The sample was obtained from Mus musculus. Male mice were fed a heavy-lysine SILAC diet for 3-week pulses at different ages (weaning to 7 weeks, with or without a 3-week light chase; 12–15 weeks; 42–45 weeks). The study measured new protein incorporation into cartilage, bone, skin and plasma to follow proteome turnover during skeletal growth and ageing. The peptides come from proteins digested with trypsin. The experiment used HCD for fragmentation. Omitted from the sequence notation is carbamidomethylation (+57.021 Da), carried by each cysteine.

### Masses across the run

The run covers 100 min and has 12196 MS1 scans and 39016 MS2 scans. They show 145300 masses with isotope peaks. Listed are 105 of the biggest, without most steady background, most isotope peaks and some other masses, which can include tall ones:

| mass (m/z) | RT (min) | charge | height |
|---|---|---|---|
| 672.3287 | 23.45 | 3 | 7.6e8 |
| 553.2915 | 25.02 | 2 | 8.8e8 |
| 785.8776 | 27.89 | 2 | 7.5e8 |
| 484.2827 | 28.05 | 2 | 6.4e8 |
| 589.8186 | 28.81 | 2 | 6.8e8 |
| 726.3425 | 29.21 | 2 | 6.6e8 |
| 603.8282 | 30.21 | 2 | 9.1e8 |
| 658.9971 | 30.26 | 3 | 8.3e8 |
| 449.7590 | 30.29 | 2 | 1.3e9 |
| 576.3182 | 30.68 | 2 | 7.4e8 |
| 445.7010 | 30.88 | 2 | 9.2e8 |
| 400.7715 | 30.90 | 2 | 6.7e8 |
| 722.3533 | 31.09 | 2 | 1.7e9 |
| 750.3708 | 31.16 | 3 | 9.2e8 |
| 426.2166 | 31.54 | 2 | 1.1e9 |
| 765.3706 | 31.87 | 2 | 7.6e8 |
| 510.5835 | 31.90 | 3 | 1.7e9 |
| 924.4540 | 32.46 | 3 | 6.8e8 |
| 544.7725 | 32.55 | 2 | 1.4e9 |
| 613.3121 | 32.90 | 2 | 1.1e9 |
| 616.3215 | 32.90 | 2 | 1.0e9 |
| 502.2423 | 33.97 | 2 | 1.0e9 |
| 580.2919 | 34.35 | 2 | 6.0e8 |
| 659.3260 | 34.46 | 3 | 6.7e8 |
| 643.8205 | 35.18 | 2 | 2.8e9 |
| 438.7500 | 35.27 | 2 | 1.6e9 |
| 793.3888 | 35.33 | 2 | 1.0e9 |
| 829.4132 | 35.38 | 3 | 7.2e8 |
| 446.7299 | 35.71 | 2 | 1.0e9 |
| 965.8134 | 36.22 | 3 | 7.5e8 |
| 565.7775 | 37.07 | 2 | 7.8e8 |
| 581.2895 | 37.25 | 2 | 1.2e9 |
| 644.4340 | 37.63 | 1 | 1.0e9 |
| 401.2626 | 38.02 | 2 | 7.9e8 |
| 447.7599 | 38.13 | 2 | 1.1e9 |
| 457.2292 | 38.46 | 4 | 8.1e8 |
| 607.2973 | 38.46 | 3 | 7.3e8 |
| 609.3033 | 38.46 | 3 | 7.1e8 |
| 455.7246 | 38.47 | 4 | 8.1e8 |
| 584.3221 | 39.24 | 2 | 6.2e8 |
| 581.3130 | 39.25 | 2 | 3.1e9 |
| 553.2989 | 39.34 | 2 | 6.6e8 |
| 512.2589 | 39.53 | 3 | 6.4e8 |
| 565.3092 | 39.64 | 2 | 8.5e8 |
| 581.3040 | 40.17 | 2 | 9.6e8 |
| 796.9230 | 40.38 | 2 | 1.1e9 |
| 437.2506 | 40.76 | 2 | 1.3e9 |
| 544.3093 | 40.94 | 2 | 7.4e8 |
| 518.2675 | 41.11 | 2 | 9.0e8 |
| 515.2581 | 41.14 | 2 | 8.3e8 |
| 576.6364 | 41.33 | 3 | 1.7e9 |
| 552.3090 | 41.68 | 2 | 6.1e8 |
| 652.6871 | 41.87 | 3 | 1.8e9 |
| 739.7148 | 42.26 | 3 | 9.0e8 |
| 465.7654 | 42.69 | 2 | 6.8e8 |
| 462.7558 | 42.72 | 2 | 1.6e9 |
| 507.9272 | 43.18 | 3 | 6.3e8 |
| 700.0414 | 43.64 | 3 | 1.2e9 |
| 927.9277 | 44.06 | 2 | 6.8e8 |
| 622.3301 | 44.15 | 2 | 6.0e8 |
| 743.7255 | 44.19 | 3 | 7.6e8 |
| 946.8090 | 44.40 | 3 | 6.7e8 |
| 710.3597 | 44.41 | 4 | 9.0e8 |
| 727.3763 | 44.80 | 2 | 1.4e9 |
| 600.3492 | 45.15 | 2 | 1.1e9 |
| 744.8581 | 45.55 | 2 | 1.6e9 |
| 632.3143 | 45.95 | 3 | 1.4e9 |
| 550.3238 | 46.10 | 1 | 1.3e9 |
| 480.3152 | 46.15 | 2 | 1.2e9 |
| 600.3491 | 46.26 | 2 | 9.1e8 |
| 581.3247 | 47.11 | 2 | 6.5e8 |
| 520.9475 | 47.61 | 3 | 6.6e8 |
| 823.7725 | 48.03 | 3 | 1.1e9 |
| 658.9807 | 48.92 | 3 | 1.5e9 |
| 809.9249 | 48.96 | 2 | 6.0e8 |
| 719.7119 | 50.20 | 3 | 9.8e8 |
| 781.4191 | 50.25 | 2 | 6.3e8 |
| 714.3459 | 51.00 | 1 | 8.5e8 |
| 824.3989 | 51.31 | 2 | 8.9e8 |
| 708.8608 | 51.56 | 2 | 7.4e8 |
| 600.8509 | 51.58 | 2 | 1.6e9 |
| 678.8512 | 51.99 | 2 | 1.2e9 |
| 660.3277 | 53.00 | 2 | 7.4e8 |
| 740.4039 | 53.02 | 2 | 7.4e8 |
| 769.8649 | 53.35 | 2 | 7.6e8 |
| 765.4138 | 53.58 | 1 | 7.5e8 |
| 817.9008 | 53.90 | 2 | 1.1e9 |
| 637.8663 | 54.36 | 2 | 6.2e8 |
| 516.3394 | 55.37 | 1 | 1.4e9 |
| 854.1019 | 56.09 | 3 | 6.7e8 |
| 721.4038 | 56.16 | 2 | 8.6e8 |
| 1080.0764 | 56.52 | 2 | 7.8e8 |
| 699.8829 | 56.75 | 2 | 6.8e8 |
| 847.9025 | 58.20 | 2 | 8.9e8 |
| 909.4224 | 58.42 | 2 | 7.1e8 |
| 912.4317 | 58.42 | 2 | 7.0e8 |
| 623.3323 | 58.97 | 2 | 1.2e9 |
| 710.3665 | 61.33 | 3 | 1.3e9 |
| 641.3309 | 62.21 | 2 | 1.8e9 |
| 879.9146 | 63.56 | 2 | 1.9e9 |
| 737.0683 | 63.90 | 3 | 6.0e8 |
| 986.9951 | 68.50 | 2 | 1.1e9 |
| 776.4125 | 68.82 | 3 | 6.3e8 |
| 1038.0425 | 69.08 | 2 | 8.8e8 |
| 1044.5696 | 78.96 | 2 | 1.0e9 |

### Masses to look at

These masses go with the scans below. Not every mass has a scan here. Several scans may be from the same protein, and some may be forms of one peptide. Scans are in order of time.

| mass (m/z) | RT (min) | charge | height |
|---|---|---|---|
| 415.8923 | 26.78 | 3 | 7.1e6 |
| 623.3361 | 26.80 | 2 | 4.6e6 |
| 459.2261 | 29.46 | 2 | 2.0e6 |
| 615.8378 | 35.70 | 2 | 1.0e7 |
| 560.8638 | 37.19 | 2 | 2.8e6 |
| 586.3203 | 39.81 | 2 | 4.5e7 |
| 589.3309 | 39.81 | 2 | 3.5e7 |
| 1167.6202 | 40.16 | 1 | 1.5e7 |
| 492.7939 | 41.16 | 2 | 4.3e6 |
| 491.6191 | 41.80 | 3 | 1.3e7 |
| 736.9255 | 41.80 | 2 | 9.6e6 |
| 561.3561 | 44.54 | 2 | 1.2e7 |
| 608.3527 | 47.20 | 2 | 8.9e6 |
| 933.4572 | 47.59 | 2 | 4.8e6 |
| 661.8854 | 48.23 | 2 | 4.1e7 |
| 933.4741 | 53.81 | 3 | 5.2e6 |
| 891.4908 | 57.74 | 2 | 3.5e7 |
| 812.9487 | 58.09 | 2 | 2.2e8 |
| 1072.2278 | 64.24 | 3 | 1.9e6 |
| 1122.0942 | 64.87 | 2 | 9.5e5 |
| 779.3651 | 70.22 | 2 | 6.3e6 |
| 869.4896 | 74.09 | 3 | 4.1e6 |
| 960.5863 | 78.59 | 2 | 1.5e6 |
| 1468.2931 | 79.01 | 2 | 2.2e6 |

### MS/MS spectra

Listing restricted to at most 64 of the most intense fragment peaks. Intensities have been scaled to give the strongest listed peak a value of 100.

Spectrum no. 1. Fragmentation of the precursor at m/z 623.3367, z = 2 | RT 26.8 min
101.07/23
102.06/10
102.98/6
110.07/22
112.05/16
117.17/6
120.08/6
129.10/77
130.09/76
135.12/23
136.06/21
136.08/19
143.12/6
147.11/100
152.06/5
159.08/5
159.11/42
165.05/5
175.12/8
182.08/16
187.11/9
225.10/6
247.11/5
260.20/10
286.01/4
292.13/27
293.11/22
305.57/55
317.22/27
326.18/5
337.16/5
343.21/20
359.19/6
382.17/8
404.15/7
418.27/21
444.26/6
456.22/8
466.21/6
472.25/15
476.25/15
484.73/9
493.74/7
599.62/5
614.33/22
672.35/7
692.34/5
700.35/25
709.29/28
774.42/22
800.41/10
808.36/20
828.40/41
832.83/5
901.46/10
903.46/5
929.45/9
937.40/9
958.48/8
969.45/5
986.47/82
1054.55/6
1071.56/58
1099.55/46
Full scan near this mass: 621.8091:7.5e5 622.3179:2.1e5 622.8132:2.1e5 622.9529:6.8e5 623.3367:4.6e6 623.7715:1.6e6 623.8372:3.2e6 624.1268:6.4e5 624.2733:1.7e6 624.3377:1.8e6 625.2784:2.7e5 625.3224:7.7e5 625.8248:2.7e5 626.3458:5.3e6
Assigned peaks: y1 147.11; y2 260.20; y3 317.22; y4 418.27; y7 774.42; y8 903.46; b2 187.11; b3 343.21; b4 472.25; b6 700.35; b7 828.40; b8 929.45; b9 986.47; b9²⁺ 493.74; b10 1099.55; y1-H2O 129.10; y1-NH3 130.09; b3-NH3 326.18; b8-H2O²⁺ 456.22; b9-NH3 969.45; b9-H2O²⁺ 484.73; a2 159.11; a4 444.26; a6 672.35; a7 800.41; a8 901.46; a9 958.48; a10 1071.56; precursor-H2O²⁺ 614.33; int. TG 159.08; imm(Q) 101.07; imm(E) 102.06
Peptide call: SVREPMQTGIK (almost certain, 99%)
Protein: ATP synthase F(1) complex subunit alpha, mitochondrial (Atp5f1a, Q03265)

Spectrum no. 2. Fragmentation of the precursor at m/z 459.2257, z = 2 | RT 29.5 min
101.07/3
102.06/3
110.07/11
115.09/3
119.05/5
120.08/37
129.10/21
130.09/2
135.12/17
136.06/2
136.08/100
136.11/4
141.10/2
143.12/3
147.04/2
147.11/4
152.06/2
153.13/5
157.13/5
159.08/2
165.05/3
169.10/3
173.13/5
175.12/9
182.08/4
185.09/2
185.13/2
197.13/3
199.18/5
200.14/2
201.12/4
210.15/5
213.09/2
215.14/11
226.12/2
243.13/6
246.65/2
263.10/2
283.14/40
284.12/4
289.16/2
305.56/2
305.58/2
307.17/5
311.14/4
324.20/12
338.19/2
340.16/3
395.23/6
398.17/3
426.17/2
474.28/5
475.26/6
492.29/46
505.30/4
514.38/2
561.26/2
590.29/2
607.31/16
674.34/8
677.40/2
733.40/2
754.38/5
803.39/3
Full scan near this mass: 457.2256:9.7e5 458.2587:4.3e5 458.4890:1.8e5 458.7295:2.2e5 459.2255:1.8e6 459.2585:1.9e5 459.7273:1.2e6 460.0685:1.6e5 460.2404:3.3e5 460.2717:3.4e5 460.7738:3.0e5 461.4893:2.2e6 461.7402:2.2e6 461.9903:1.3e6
Assigned peaks: y1 153.13; y2 210.15; y3 324.20; y4 395.23; y5 492.29; y5²⁺ 246.65; y6 607.31; y7 754.38; b2 311.14; b3 426.17; y1-H2O 135.12; y1-NH3 136.11; y3-NH3 307.17; y5-NH3 475.26; y6-NH3 590.29; a2 283.14; a3 398.17; int. PA-CO 141.10; int. PA 169.10; int. DP-CO 185.09; int. DP 213.09; int. FD 263.10; int. DPA 284.12; int. PANG 340.16; imm(F) 120.08; imm(Y) 136.08
Peptide call: YFDPANGK(+6.02) (almost certain, 99%)
Protein: Elongation factor 2 (Eef2, P58252)

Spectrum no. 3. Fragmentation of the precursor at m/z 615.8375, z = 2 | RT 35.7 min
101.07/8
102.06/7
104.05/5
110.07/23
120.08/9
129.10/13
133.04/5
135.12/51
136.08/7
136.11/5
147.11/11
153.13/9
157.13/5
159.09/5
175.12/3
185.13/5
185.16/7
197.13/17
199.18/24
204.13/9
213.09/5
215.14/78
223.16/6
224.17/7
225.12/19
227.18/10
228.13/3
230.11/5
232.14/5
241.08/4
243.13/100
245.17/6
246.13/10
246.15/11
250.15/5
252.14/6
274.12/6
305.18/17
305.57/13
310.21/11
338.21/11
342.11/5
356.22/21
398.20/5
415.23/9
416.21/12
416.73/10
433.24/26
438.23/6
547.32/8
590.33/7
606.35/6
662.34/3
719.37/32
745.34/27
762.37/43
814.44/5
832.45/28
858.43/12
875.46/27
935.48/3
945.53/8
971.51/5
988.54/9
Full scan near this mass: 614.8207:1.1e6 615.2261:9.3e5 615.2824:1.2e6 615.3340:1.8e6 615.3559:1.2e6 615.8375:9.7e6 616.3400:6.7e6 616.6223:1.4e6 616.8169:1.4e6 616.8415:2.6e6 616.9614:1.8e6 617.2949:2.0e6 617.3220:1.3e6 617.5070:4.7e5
Assigned peaks: y1 147.11; y2 204.13; y3 305.18; y4 433.24; y5 590.33; y7 762.37; y8 875.46; y8²⁺ 438.23; y9 988.54; b2 243.13; b3 356.22; y1-H2O 129.10; y4-H2O 415.23; y4-NH3 416.21; y7-NH3 745.34; y8-NH3 858.43; y9-NH3 971.51; b2-H2O 225.12; b3-H2O 338.21; a1 102.06; a2 215.14; int. LI-CO 199.18; int. LI 227.18; int. QT 230.11; imm(Q) 101.07
Peptide call: ELIIGDR(+0.98)QTGK (highly likely, 90%)
Protein: ATP synthase F(1) complex subunit alpha, mitochondrial (Atp5f1a, Q03265)

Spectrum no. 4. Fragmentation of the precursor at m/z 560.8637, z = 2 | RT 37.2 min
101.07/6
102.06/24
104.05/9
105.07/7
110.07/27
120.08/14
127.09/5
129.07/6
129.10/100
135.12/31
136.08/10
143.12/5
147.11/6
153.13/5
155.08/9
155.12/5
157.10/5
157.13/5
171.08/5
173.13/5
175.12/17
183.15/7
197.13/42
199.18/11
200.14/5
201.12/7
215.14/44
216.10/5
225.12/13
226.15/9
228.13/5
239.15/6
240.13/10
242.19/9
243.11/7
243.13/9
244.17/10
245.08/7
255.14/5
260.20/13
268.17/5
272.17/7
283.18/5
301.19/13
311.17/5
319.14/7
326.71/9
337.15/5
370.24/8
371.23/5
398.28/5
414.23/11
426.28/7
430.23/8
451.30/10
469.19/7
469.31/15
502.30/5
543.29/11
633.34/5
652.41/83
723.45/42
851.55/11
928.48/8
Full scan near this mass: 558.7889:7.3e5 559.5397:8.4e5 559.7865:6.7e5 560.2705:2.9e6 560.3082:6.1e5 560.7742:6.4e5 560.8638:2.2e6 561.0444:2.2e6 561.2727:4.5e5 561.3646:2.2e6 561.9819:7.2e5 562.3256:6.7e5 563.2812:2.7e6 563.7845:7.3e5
Assigned peaks: y1 175.12; y2 272.17; y6 652.41; y6²⁺ 326.71; y7 723.45; y8 851.55; y8²⁺ 426.28; b2 157.10; b4 398.28; b5 469.31; y2-NH3 255.14; b5-H2O 451.30; b5-H2O²⁺ 226.15; a2 129.10; a3 242.19; int. PG-CO 127.09; int. PG 155.08; int. KA 200.14; int. PGI 268.17; int. GLKA 370.24
Peptide call: VGLKAPGIIPR (almost certain, 99%)
Protein: ATP synthase F(1) complex subunit alpha, mitochondrial (Atp5f1a, Q03265)

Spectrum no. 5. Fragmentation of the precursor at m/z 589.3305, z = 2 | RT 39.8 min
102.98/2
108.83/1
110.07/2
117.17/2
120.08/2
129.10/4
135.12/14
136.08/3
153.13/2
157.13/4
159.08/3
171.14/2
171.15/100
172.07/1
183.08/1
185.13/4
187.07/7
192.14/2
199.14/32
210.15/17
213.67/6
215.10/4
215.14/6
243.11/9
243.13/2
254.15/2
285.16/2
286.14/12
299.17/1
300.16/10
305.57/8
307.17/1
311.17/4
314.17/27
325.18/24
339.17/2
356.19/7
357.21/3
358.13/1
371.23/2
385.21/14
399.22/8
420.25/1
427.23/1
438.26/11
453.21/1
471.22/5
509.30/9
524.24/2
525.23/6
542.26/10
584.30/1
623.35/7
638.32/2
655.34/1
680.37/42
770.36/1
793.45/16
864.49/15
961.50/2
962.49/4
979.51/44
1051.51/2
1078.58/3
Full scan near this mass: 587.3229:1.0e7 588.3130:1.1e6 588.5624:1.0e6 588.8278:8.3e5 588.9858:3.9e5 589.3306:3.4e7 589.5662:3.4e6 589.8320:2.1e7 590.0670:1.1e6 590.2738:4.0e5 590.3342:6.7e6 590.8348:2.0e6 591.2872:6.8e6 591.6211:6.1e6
Assigned peaks: y1 153.13; y2 210.15; y3 325.18; y4 438.26; y5 509.30; y6 623.35; y7 680.37; y8 793.45; y9 864.49; y10 979.51; y11 1078.58; b2 199.14; b3 314.17; b4 385.21; y1-H2O 135.12; y2-H2O 192.14; y3-H2O 307.17; y4-H2O 420.25; y10-H2O 961.50; y10-NH3 962.49; a2 171.15; a4 357.21; int. AL-CO 157.13; int. DA-CO 159.08; int. GN 172.07; int. AL 185.13; int. DA 187.07; int. VD 215.10; int. GNA 243.11; int. LGN 285.16; int. VDA 286.14; int. NAI 299.17; int. DAL 300.16; int. ALGN 356.19; int. VDAL 399.22
Peptide call: VVDALGNAIDGK(+6.02) (almost certain, 99%)
Protein: ATP synthase F(1) complex subunit alpha, mitochondrial (Atp5f1a, Q03265)

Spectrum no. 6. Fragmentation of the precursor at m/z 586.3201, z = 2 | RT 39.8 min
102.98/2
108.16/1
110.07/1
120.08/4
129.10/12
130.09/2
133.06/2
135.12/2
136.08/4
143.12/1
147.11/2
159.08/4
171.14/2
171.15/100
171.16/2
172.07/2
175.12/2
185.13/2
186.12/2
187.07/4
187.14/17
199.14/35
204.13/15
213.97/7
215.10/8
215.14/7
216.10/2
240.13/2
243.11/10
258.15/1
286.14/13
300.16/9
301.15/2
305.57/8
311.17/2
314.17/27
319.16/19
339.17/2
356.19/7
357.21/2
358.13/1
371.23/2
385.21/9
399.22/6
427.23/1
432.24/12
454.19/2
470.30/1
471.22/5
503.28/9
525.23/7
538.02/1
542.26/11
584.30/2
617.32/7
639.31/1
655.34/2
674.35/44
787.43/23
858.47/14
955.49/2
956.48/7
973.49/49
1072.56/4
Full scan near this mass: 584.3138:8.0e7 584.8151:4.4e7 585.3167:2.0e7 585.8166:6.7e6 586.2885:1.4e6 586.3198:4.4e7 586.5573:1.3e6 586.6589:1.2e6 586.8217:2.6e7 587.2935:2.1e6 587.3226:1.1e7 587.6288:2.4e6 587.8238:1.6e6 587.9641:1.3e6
Compared with scan 5, the neutral mass is about 6.02 Da lighter. Shared peaks include scan 5's b2, b3 and b4. Moved by the same mass: that scan's y1 to 147.11, y2 to 204.13, y3 to 319.16, y4 to 432.24, y5 to 503.28.
Assigned peaks: y1 147.11; y2 204.13; y3 319.16; y4 432.24; y5 503.28; y6 617.32; y7 674.35; y8 787.43; y9 858.47; y10 973.49; y11 1072.56; b2 199.14; b3 314.17; b4 385.21; y1-H2O 129.10; y1-NH3 130.09; y2-H2O 186.12; y3-H2O 301.15; y10-H2O 955.49; a2 171.15; a4 357.21; int. DA-CO 159.08; int. GN 172.07; int. AL 185.13; int. DA 187.07; int. VD 215.10; int. GNA 243.11; int. VDA 286.14; int. DAL 300.16; int. ALGN 356.19; int. VDAL 399.22
Peptide call: VVDALGNAIDGK (almost certain, 99%)
Protein: ATP synthase F(1) complex subunit alpha, mitochondrial (Atp5f1a, Q03265)

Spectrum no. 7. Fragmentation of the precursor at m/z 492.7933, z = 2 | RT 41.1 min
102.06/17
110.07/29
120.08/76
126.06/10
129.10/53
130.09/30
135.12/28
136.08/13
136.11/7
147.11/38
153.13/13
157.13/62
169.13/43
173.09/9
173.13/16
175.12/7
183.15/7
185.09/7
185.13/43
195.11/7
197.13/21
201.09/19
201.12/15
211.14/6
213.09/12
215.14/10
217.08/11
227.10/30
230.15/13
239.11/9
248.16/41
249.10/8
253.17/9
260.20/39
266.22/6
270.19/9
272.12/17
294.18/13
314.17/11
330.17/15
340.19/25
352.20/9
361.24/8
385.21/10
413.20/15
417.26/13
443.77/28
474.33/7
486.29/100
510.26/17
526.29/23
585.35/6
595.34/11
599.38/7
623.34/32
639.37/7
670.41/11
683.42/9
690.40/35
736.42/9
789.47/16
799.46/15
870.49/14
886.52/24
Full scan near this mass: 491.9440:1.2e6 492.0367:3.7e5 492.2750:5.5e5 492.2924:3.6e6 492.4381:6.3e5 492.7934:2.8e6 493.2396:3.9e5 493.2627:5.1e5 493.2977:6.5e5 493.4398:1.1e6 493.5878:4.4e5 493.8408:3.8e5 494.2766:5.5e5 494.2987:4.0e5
Assigned peaks: y1 153.13; y2 266.22; y5 670.41; b2 201.12; y1-H2O 135.12; y1-NH3 136.11; a2 173.13; imm(Y) 136.08
Peptide call: TVNYIQLK(+6.02) (about even, 60%) or EAKGLPELK (less likely, 10%)
Different peptides fit this precursor.
Protein: Twinfilin-2 (Twf2, Q9Z0P5), if the peptide is right

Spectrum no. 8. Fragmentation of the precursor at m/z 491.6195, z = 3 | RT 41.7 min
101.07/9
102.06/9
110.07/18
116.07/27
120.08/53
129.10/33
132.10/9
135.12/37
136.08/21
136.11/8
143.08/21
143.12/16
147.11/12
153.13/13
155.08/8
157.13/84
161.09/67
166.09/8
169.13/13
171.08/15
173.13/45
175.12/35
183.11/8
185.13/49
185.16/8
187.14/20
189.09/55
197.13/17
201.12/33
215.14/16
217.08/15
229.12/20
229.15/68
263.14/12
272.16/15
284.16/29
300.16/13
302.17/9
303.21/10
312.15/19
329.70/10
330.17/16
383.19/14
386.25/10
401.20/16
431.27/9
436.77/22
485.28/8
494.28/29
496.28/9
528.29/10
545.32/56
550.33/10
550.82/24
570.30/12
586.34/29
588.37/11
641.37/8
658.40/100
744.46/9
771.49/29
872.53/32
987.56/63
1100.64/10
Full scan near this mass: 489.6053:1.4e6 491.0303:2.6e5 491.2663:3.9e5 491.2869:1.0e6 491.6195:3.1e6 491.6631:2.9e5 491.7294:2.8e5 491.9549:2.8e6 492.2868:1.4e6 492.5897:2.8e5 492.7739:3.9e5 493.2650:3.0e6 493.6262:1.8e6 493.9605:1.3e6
Assigned peaks: y1 175.12; y2 303.21; y3 431.27; y4 545.32; y5 658.40; y5²⁺ 329.70; y6 771.49; y6²⁺ 386.25; y7 872.53; y7²⁺ 436.77; y8 987.56; y8²⁺ 494.28; y9 1100.64; y9²⁺ 550.82; y10²⁺ 586.34; b2 189.09; b3 302.17; y4-NH3 528.29; y5-NH3 641.37; y8-H2O²⁺ 485.28; b2-H2O 171.08; b3-H2O 284.16; a2 161.09; int. IA-CO 157.13; int. SI-CO 173.13; int. SI-H2O 183.11; int. IA 185.13; int. TI-CO 187.14; int. TI-H2O 197.13; int. SI 201.12; int. TI 215.14; int. DT 217.08; int. ID 229.12; int. SIA 272.16; int. AID 300.16; int. IDT-H2O 312.15; int. IDT 330.17; int. AIDT 401.20; imm(Q) 101.07
Peptide call: TSIAIDTIINQKR (almost certain, 99%)
Protein: ATP synthase F(1) complex subunit alpha, mitochondrial (Atp5f1a, Q03265)

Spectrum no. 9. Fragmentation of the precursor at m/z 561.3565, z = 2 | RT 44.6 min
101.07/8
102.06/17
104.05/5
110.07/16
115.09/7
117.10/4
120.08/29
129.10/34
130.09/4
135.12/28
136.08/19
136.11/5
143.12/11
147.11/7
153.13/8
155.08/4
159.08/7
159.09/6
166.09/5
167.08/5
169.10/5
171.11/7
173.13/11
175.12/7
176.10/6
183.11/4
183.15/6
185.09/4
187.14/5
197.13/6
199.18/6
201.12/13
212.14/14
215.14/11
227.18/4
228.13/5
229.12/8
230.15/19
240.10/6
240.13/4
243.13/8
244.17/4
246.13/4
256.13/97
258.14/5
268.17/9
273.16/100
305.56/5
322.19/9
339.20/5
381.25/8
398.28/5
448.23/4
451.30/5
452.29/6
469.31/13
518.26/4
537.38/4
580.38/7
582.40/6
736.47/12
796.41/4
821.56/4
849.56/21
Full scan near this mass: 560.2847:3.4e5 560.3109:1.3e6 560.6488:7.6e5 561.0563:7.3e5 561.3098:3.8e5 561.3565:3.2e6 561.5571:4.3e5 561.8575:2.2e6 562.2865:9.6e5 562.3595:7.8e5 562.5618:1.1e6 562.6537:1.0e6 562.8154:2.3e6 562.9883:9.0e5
Relative to scan 4, the neutral mass is about 0.99 Da heavier. Recurring here: scan 4's b4 and b5. Shifted by that mass: scan 4's y1 to 176.10, y2 to 273.16.
Assigned peaks: y1 176.10; y2 273.16; b4 398.28; b5 469.31; b8 736.47; b9 849.56; y1-NH3 159.08; y2-NH3 256.13; b4-NH3 381.25; b5-H2O 451.30; b5-NH3 452.29; a2 129.10; a9 821.56; int. GL-CO 143.12; int. PG 155.08; int. AP 169.10; int. GL 171.11; int. II-CO 199.18; int. II 227.18; int. PGI 268.17; int. APGI 339.20
Peptide call: VGLKAPGIIPR(+0.98) (highly likely, 90%)
Protein: ATP synthase F(1) complex subunit alpha, mitochondrial (Atp5f1a, Q03265)

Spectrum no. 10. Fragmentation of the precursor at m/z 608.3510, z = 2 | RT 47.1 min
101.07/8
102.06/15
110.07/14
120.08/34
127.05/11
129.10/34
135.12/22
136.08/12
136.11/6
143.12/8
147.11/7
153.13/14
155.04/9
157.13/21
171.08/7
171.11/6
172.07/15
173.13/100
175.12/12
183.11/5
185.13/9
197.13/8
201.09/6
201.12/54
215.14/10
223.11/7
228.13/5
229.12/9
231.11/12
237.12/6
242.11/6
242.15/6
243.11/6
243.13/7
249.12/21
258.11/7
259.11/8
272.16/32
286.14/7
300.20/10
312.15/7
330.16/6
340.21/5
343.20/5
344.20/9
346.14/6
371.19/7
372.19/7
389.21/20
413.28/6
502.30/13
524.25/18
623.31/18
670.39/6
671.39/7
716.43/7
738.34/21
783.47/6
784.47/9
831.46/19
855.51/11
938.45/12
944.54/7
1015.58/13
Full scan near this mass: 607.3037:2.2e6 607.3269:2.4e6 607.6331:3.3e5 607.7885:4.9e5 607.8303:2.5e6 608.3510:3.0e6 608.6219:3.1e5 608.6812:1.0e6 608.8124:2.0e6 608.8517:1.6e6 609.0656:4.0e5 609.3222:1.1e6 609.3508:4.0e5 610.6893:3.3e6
Assigned peaks: y1 147.11; y3 389.21; y4 502.30; y6 716.43; y7 831.46; y8 944.54; y9 1015.58; b2 201.12; b3 272.16; y1-H2O 129.10; y3-NH3 372.19; b2-H2O 183.11; a2 173.13; int. IDT-H2O 312.15; int. IDT 330.16; imm(Q) 101.07
Peptide call: SIAIDTIINQK (almost certain, 99%)
Protein: ATP synthase F(1) complex subunit alpha, mitochondrial (Atp5f1a, Q03265)

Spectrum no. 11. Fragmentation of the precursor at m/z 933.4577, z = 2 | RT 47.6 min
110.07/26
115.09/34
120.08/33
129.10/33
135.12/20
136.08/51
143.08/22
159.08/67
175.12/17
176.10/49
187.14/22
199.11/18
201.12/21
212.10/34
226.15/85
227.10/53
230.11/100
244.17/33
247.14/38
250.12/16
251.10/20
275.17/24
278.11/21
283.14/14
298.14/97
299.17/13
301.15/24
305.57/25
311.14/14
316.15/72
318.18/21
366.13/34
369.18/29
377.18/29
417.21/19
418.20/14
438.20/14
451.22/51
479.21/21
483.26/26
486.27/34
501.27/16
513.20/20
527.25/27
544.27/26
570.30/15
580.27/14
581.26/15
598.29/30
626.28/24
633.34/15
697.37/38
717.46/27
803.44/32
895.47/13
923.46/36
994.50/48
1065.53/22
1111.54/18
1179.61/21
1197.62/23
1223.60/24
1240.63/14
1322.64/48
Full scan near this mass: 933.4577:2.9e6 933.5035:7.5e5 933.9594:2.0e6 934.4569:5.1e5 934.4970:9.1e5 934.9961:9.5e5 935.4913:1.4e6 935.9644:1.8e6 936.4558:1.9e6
Assigned peaks: y1 176.10; y2 247.14; y3 318.18; y5 544.27; y11 1240.63; b2 201.12; b3 316.15; b4 479.21; b5 626.28; b9 1111.54; b11 1322.64; y1-NH3 159.08; y2-NH3 230.11; y3-NH3 301.15; y5-NH3 527.25; y11-NH3 1223.60; b3-H2O 298.14; a4 451.22; a5 598.29; int. SDY 366.13; int. PEAA 369.18; int. PNPE 438.20; int. PKPY 486.27; int. SDYF 513.20; int. PNPEAA 580.27; int. PKPYPN 697.37; imm(F) 120.08; imm(Y) 136.08
Peptide call: LSDYFPKPYPNPEAAR(+0.98) (highly likely, 90%)
Protein: Cytochrome c1, heme protein, mitochondrial (Cyc1, Q9D0M3)

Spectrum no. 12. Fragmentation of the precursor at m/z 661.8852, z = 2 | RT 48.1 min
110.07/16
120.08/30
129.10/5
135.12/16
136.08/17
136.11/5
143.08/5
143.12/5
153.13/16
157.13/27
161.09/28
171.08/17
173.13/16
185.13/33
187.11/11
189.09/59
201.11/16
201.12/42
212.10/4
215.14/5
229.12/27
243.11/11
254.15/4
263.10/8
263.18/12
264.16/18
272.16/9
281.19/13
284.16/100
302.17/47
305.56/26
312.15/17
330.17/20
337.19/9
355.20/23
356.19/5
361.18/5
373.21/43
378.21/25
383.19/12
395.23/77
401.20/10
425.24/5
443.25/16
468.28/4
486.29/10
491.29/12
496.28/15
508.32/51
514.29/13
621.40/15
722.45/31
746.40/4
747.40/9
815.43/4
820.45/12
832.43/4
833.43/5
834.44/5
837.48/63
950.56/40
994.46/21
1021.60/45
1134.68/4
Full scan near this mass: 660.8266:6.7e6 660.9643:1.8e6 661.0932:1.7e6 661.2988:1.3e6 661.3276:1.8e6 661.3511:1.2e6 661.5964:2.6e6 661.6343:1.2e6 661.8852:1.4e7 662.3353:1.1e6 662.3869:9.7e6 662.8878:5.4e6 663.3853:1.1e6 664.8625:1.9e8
Relative to scan 8, the neutral mass is about 150.08 Da lighter. Shared peaks include that scan's b2 and b3. Shifted by that mass: that scan's y2 to 153.13 (y1 here), y3 to 281.19 (y2 here), y4 to 395.23 (y3 here), y5 to 508.32 (y4 here), y6 to 621.40 (y5 here).
Assigned peaks: y1 153.13; y2 281.19; y3 395.23; y4 508.32; y5 621.40; y6 722.45; y7 837.48; y8 950.56; y9 1021.60; y10 1134.68; b2 189.09; b3 302.17; b4 373.21; b5 486.29; y1-H2O 135.12; y1-NH3 136.11; y2-H2O 263.18; y2-NH3 264.16; y3-NH3 378.21; y4-NH3 491.29; y7-NH3 820.45; b2-H2O 171.08; b3-H2O 284.16; b4-H2O 355.20; b5-H2O 468.28; a2 161.09; int. IA-CO 157.13; int. SI-CO 173.13; int. IA 185.13; int. SI 201.12; int. TI 215.14; int. ID 229.12; int. NQ 243.11; int. SIA-H2O 254.15; int. SIA 272.16; int. IDT-H2O 312.15; int. IDT 330.17; int. INQ 356.19; int. AIDT 401.20; int. IDTI 443.25
Peptide call: TSIAIDTIINQK(+6.02) (almost certain, 99%)
Protein: ATP synthase F(1) complex subunit alpha, mitochondrial (Atp5f1a, Q03265)

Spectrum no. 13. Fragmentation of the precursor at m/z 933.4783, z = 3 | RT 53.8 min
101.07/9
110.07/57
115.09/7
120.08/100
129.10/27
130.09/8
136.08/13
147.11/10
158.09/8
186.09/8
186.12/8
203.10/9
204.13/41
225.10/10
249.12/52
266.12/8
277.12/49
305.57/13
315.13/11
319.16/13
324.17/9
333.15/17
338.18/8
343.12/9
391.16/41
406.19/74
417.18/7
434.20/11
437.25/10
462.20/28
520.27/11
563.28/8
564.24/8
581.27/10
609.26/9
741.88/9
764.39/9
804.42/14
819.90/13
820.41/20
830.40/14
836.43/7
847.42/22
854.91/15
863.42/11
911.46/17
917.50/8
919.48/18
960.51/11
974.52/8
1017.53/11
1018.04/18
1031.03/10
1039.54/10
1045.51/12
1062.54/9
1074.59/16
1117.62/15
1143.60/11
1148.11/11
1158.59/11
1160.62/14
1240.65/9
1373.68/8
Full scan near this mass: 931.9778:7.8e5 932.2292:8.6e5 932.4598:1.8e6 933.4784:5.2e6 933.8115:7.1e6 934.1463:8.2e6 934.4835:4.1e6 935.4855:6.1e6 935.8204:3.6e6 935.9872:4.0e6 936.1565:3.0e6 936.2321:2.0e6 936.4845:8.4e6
Assigned peaks: y1 147.11; y2 204.13; y3 319.16; y4 406.19; y5 563.28; y8 847.42; y9 960.51; y11 1160.62; b2 277.12; b3 391.16; b4 462.20; b5 609.26; b9 1045.51; b10 1158.59; b12 1373.68; b14²⁺ 819.90; b15²⁺ 863.42; y1-H2O 129.10; y1-NH3 130.09; y2-H2O 186.12; y8-NH3 830.40; y11-NH3 1143.60; b15-NH3²⁺ 854.91; a2 249.12; a4 434.20; a5 581.27; int. NA-CO 158.09; int. NA 186.09; int. SH 225.10; int. QH 266.12; int. ENA 315.13; int. SHV 324.17; int. NAF 333.15; int. LSH 338.18; int. R(+0.98)SDG 417.18; int. LSHV 437.25; imm(Q) 101.07; imm(H) 110.07; imm(F) 120.08; b14²⁺+i 820.41
Peptide call: FENAFLSHVISQHQSLLGNIR(+0.98)SDGK (highly likely, 90%)
Protein: ATP synthase F(1) complex subunit alpha, mitochondrial (Atp5f1a, Q03265)

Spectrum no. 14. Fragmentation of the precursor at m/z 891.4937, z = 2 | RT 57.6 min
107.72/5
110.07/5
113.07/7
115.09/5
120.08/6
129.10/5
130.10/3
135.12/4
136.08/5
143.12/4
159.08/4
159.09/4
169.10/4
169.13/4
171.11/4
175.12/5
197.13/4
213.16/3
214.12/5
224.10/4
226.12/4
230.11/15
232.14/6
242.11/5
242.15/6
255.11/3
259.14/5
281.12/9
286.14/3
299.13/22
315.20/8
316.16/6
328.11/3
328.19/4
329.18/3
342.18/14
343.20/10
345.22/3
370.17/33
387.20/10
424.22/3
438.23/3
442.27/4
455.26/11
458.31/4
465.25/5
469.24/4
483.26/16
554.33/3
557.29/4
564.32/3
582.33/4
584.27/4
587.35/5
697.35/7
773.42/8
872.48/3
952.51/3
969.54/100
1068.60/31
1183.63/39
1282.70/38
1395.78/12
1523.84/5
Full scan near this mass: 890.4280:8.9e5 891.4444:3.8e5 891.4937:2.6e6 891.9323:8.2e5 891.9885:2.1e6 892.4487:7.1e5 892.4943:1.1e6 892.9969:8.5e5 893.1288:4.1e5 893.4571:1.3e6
Assigned peaks: y1 175.12; y2 232.14; y3 345.22; y4 458.31; y5 587.35; y7 773.42; y8 872.48; y9 969.54; y10 1068.60; y11 1183.63; y12 1282.70; y13 1395.78; y15 1523.84; b2 259.14; b3 316.16; b4 387.20; y9-NH3 952.51; b2-NH3 242.11; b3-NH3 299.13; b4-NH3 370.17; b5-NH3 483.26; b6-NH3 582.33; b7-NH3 697.35; a1 130.10; int. LG-CO 143.12; int. TG 159.08; int. VP-CO 169.13; int. LG 171.11; int. VP 197.13; int. IV 213.16; int. TGA 230.11; int. GAI 242.15; int. VGE 286.14; int. IVD 328.19; int. TGAI 343.20
Peptide call: R(+0.98)TGAIVDVPVGEELLGR (highly likely, 90%)
Protein: ATP synthase F(1) complex subunit alpha, mitochondrial (Atp5f1a, Q03265)

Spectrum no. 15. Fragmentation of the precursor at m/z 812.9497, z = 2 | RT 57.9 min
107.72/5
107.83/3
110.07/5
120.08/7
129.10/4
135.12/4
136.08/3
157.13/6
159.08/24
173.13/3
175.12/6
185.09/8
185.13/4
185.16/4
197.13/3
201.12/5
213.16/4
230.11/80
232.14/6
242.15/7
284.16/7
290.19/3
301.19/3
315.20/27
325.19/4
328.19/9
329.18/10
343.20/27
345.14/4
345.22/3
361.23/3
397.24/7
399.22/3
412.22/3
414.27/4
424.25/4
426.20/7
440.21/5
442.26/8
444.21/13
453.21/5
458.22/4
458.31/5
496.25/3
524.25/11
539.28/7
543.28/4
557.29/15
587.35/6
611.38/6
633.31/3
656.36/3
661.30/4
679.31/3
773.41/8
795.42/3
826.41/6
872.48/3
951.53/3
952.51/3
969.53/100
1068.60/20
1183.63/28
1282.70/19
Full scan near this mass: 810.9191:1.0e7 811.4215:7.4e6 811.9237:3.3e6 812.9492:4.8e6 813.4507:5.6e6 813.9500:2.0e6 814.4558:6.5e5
Against scan 14, this peptide measures about 157.09 Da lighter. Recurring here: scan 14's y4, y5, y7, y8, y9, y10, y11 and y12. Moved by the same mass: scan 14's b3 to 159.08 (b2 here), b4 to 230.11 (b3 here).
Assigned peaks: y1 175.12; y2 232.14; y3 345.22; y4 458.31; y5 587.35; y7 773.41; y8 872.48; y9 969.53; y10 1068.60; y11 1183.63; y12 1282.70; b2 159.08; b3 230.11; b4 343.20; b5 442.26; b6 557.29; b7 656.36; y9-H2O 951.53; y9-NH3 952.51; b4-H2O 325.19; b5-H2O 424.25; b6-H2O 539.28; a4 315.20; a5 414.27; int. AI-CO 157.13; int. AI 185.13; int. IV-CO 185.16; int. VP 197.13; int. IV 213.16; int. GAI 242.15; int. IVD 328.19; int. AIVD 399.22
Peptide call: TGAIVDVPVGEELLGR (almost certain, 99%)
Protein: ATP synthase F(1) complex subunit alpha, mitochondrial (Atp5f1a, Q03265)

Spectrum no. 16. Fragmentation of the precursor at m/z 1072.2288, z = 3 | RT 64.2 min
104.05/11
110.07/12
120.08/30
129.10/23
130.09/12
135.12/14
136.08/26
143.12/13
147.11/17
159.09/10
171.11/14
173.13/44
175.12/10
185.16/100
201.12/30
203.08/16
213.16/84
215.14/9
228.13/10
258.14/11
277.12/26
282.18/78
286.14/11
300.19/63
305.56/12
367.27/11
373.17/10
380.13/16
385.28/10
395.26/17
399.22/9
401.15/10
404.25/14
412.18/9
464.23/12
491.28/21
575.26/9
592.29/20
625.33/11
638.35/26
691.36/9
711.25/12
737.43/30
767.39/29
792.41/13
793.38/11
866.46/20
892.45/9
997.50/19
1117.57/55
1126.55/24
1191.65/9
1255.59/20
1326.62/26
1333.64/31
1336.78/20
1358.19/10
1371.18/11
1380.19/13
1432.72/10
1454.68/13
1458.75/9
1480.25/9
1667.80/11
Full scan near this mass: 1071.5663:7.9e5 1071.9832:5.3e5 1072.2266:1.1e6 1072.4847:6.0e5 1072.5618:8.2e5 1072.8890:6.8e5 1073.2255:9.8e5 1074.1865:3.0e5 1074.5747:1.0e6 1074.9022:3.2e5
Assigned peaks: y1 147.11; y4 404.25; y5 491.28; y6 638.35; y7 767.39; y8 866.46; y9 997.50; y10 1126.55; y11 1255.59; y12 1326.62; y13 1454.68; b2 213.16; b3 300.19; y1-H2O 129.10; y1-NH3 130.09; b3-H2O 282.18; b4-H2O 395.26; a2 185.16; int. IG-CO 143.12; int. IG 171.11; int. LS-CO 173.13; int. LS 201.12; int. VQ 228.13; int. SIG 258.14; int. EF 277.12; int. IGD 286.14; imm(M) 104.05; imm(H) 110.07; imm(F) 120.08
Peptide call: VLSIGDGIARVHGLRN(+0.98)VQAEEMVEFSSGLK as its M+2 isotope (about even, 60%) or VLSIGDGIARVHGLRNVQAEEMVEFSSGLK as its M+3 isotope (less likely, 25%)
The extra dalton could be deamidation or an isotope peak.
Protein: ATP synthase F(1) complex subunit alpha, mitochondrial (Atp5f1a, Q03265)

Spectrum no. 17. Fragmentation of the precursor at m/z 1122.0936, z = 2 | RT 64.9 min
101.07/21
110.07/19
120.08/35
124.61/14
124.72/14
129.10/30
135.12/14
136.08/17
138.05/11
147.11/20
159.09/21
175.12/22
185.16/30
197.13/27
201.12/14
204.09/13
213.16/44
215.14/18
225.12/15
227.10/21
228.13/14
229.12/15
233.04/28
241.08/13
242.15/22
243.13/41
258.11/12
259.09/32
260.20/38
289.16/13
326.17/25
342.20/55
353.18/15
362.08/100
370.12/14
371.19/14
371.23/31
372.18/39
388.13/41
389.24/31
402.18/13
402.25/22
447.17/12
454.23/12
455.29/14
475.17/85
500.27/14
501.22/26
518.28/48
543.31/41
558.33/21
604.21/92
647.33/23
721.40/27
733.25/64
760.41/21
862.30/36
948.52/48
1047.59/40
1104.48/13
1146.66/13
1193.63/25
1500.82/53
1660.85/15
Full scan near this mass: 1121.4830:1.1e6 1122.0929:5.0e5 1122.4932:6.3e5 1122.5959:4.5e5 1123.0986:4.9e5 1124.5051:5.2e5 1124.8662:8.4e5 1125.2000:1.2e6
Assigned peaks: y1 175.12; y2 289.16; y3 402.25; y5 558.33; y6 721.40; y9 948.52; y10 1047.59; y11 1146.66; y14 1500.82; y15 1660.85; b2 213.16; b3 342.20; b4 455.29; a2 185.16; int. GGI 228.13; int. EIQ-H2O 353.18; int. EIQ 371.19; int. IQC 402.18; int. PEQV 454.23; imm(Q) 101.07; imm(Y) 136.08
Peptide call: LVEIQCPEQVVGGIYGVLNR (almost certain, 99%)
Protein: Elongation factor 2 (Eef2, P58252)

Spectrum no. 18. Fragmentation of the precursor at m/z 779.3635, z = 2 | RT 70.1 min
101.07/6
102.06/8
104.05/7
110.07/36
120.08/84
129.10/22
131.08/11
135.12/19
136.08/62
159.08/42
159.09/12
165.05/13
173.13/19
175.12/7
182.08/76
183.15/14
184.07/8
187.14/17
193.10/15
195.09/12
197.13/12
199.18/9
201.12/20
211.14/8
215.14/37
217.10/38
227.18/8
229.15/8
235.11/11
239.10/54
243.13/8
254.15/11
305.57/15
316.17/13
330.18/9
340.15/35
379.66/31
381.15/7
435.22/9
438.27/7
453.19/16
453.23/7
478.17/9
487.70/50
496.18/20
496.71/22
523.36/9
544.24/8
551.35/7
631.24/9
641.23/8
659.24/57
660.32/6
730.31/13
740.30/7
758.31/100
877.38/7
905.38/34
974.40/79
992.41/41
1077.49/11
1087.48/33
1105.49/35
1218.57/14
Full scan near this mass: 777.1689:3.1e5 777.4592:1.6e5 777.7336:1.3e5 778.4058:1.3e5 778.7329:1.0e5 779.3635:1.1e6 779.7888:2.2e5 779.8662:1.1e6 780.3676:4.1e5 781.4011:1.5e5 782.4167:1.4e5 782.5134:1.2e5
Assigned peaks: y1 182.08; y2 239.10; y3 340.15; y4 453.23; b2 195.09; b4 381.15; b5 496.18; b6 659.24; b7 758.31; b7²⁺ 379.66; b8 905.38; b8²⁺ 453.19; b9 992.41; b9²⁺ 496.71; b10 1105.49; b11 1218.57; b12²⁺ 660.32; y4-H2O 435.22; b5-H2O 478.17; b6-H2O 641.23; b7-H2O 740.30; b9-H2O 974.40; b9-H2O²⁺ 487.70; b10-H2O 1087.48; b10-H2O²⁺ 544.24; a6 631.24; a7 730.31; a8 877.38; a10 1077.49; int. TG-CO 131.08; int. TG 159.08; int. SL-CO 173.13; int. LT-CO 187.14; int. LT-H2O 197.13; int. LL-CO 199.18; int. SL 201.12; int. LT 215.14; int. FS-H2O 217.10; int. LL 227.18; int. FS 235.11; imm(E) 102.06; imm(H) 110.07; imm(F) 120.08; imm(Y) 136.08
Peptide call: HGGEDYVFSLLTGY (almost certain, 99%)
Protein: Cytochrome c1, heme protein, mitochondrial (Cyc1, Q9D0M3)

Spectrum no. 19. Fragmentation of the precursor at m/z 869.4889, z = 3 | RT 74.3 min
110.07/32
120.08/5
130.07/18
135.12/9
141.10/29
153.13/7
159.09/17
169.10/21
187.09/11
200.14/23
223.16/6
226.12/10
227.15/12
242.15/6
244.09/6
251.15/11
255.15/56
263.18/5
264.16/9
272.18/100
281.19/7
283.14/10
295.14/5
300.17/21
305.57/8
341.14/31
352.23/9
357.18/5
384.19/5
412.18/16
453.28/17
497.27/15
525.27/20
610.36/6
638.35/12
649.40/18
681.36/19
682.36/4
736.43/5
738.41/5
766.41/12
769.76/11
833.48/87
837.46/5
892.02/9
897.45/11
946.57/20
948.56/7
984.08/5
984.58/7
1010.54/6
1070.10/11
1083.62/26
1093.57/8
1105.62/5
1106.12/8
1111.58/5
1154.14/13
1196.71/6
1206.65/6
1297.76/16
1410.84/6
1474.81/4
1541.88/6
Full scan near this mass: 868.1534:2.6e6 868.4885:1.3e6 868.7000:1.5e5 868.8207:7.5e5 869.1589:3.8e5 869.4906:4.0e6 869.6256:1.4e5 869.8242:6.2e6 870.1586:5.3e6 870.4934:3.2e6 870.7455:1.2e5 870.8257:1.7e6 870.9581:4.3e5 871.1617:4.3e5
Assigned peaks: y1 153.13; y2 281.19; y3 352.23; y4 453.28; y6 649.40; y7 736.43; y8 833.48; y9 946.57; y10 1083.62; y11 1196.71; y12 1297.76; y13 1410.84; y14 1541.88; y16²⁺ 892.02; y17²⁺ 948.56; y18²⁺ 984.08; y20²⁺ 1070.10; y21²⁺ 1105.62; y22²⁺ 1154.14; y22³⁺ 769.76; b2 300.17; y1-H2O 135.12; y2-H2O 263.18; y2-NH3 264.16; a2 272.18; int. PA-CO 141.10; int. PA 169.10; int. IH-CO 223.16; int. PAG 226.12; int. LQ 242.15; int. AGD 244.09; int. IH 251.15; int. PAGD 341.14; int. GDAL 357.18; int. PAGDA 412.18; int. PVTAQ 497.27; int. PAGDAL 525.27; imm(H) 110.07; imm(W) 159.09; y18²⁺+i 984.58; y21²⁺+i 1106.12
Peptide call: WLPAGDALLQMITIHLPSPVTAQK(+6.02) (almost certain, 99%)
Protein: Elongation factor 2 (Eef2, P58252)

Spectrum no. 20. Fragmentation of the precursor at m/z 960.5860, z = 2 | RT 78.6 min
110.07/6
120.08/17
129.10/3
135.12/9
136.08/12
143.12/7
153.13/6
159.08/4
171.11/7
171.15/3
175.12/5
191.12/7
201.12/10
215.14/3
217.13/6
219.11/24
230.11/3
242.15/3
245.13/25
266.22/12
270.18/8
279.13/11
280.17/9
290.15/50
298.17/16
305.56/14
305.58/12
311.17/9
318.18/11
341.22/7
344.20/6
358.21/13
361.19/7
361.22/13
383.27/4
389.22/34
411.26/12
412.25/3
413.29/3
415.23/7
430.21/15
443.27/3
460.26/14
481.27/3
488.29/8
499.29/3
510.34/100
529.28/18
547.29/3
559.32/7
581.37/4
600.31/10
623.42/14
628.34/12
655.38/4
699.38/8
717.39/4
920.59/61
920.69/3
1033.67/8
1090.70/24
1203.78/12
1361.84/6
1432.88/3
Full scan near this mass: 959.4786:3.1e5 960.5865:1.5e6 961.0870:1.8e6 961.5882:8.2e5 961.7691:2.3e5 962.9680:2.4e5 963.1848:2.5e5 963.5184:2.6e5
Assigned peaks: y1 153.13; y2 266.22; y3 413.29; y4 510.34; y5 623.42; y8 920.59; y9 1033.67; y10 1090.70; y11 1203.78; y13 1361.84; y14 1432.88; b2 219.11; b3 290.15; b4 389.22; b5 488.29; b6 559.32; b8 717.39; y1-H2O 135.12; b7-H2O 628.34; b8-H2O 699.38; a2 191.12; a4 361.22; int. AV-CO 143.12; int. AS 159.08; int. AV 171.11; int. SL 201.12; int. PF-CO 217.13; int. ASA 230.11; int. ALG 242.15; int. PF 245.13; int. AVV 270.18; int. IPS-H2O 280.17; int. IPS 298.17; int. FAV 318.18; int. AVVA 341.22; int. LPF 358.21; int. IPSL 411.26; int. PSLLPF 655.38; imm(F) 120.08
Peptide call: AFAVVASALGIPSLLPFLK(+6.02) (almost certain, 99%)
Protein: Splicing factor 3B subunit 1 (Sf3b1, Q99NB9)

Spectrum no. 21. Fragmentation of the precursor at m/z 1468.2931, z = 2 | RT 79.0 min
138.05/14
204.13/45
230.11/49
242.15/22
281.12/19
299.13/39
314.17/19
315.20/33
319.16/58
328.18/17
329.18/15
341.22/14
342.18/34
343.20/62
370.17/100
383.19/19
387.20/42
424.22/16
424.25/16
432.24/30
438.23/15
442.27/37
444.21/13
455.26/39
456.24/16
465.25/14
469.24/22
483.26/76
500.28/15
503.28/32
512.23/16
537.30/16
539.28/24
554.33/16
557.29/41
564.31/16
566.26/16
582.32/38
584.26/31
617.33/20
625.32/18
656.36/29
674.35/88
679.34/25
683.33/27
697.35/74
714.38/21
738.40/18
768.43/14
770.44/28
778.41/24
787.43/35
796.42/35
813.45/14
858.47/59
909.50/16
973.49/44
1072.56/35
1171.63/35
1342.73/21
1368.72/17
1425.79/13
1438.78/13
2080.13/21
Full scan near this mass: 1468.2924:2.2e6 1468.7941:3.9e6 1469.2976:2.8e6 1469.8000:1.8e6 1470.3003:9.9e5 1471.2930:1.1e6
Assigned peaks: y2 204.13; y3 319.16; y4 432.24; y5 503.28; y6 617.33; y7 674.35; y8 787.43; y9 858.47; y10 973.49; y11 1072.56; y12 1171.63; int. TGA 230.11; int. GAI 242.15; int. VDV 314.17; int. IVD 328.18; int. GAIV 341.22; int. TGAI 343.20; int. PVGE 383.19; int. PVGEE 512.23; int. PVGEEL 625.32
Peptide call: RTGAIVDVPVGEELLGRVVDALGNAIDGK as its M+2 isotope (highly likely, 90%)
Protein: ATP synthase F(1) complex subunit alpha, mitochondrial (Atp5f1a, Q03265)

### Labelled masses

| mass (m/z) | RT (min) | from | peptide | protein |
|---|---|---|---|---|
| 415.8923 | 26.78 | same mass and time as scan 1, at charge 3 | SVREPMQTGIK | Atp5f1a |
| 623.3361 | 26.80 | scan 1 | SVREPMQTGIK | Atp5f1a |
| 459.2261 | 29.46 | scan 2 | YFDPANGK(+6.02) | Eef2 |
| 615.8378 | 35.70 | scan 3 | ELIIGDR(+0.98)QTGK | Atp5f1a |
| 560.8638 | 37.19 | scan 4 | VGLKAPGIIPR | Atp5f1a |
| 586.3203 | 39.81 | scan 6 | VVDALGNAIDGK | Atp5f1a |
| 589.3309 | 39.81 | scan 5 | VVDALGNAIDGK(+6.02) | Atp5f1a |
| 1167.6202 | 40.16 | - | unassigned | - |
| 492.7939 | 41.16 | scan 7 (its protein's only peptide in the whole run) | TVNYIQLK(+6.02) (uncertain) | Twf2, if the peptide is right (rests on one peptide) |
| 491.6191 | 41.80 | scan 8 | TSIAIDTIINQKR | Atp5f1a |
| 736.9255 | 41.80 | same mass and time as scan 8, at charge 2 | TSIAIDTIINQKR | Atp5f1a |
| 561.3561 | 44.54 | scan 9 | VGLKAPGIIPR(+0.98) | Atp5f1a |
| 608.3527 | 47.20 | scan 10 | SIAIDTIINQK | Atp5f1a |
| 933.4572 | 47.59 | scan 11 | LSDYFPKPYPNPEAAR(+0.98) | Cyc1 |
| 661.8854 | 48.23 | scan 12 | TSIAIDTIINQK(+6.02) | Atp5f1a |
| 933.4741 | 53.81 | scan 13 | FENAFLSHVISQHQSLLGNIR(+0.98)SDGK | Atp5f1a |
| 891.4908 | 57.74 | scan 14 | R(+0.98)TGAIVDVPVGEELLGR | Atp5f1a |
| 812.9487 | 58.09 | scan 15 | TGAIVDVPVGEELLGR | Atp5f1a |
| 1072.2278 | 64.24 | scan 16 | VLSIGDGIARVHGLRN(+0.98)VQAEEMVEFSSGLK as its M+2 isotope (uncertain) | Atp5f1a |
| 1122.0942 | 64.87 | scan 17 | LVEIQCPEQVVGGIYGVLNR | Eef2 |
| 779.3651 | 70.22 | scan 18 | HGGEDYVFSLLTGY | Cyc1 |
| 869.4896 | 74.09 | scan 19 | WLPAGDALLQMITIHLPSPVTAQK(+6.02) | Eef2 |
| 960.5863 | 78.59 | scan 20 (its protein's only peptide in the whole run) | AFAVVASALGIPSLLPFLK(+6.02) | Sf3b1 (rests on one peptide) |
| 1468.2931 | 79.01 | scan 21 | RTGAIVDVPVGEELLGRVVDALGNAIDGK as its M+2 isotope | Atp5f1a |

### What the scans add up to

- Scans 1, 3, 4, 5, 6, 8, 9, 10, 12, 13, 14, 15, 16 and 21: 12 peptides of ATP synthase F(1) complex subunit alpha, mitochondrial (Atp5f1a, Q03265). These scans cover residues 74-103, 133-161, 172-182, 184-194, 208-231 and 507-531 of its 553 residues.
- Scans 2, 17 and 19: 3 peptides of Elongation factor 2 (Eef2, P58252). These scans cover residues 265-272, 343-366 and 746-765 of its 858 residues.
- Scans 11 and 18: 2 peptides of Cytochrome c1, heme protein, mitochondrial (Cyc1, Q9D0M3). These scans cover residues 171-186 and 205-218 of its 325 residues.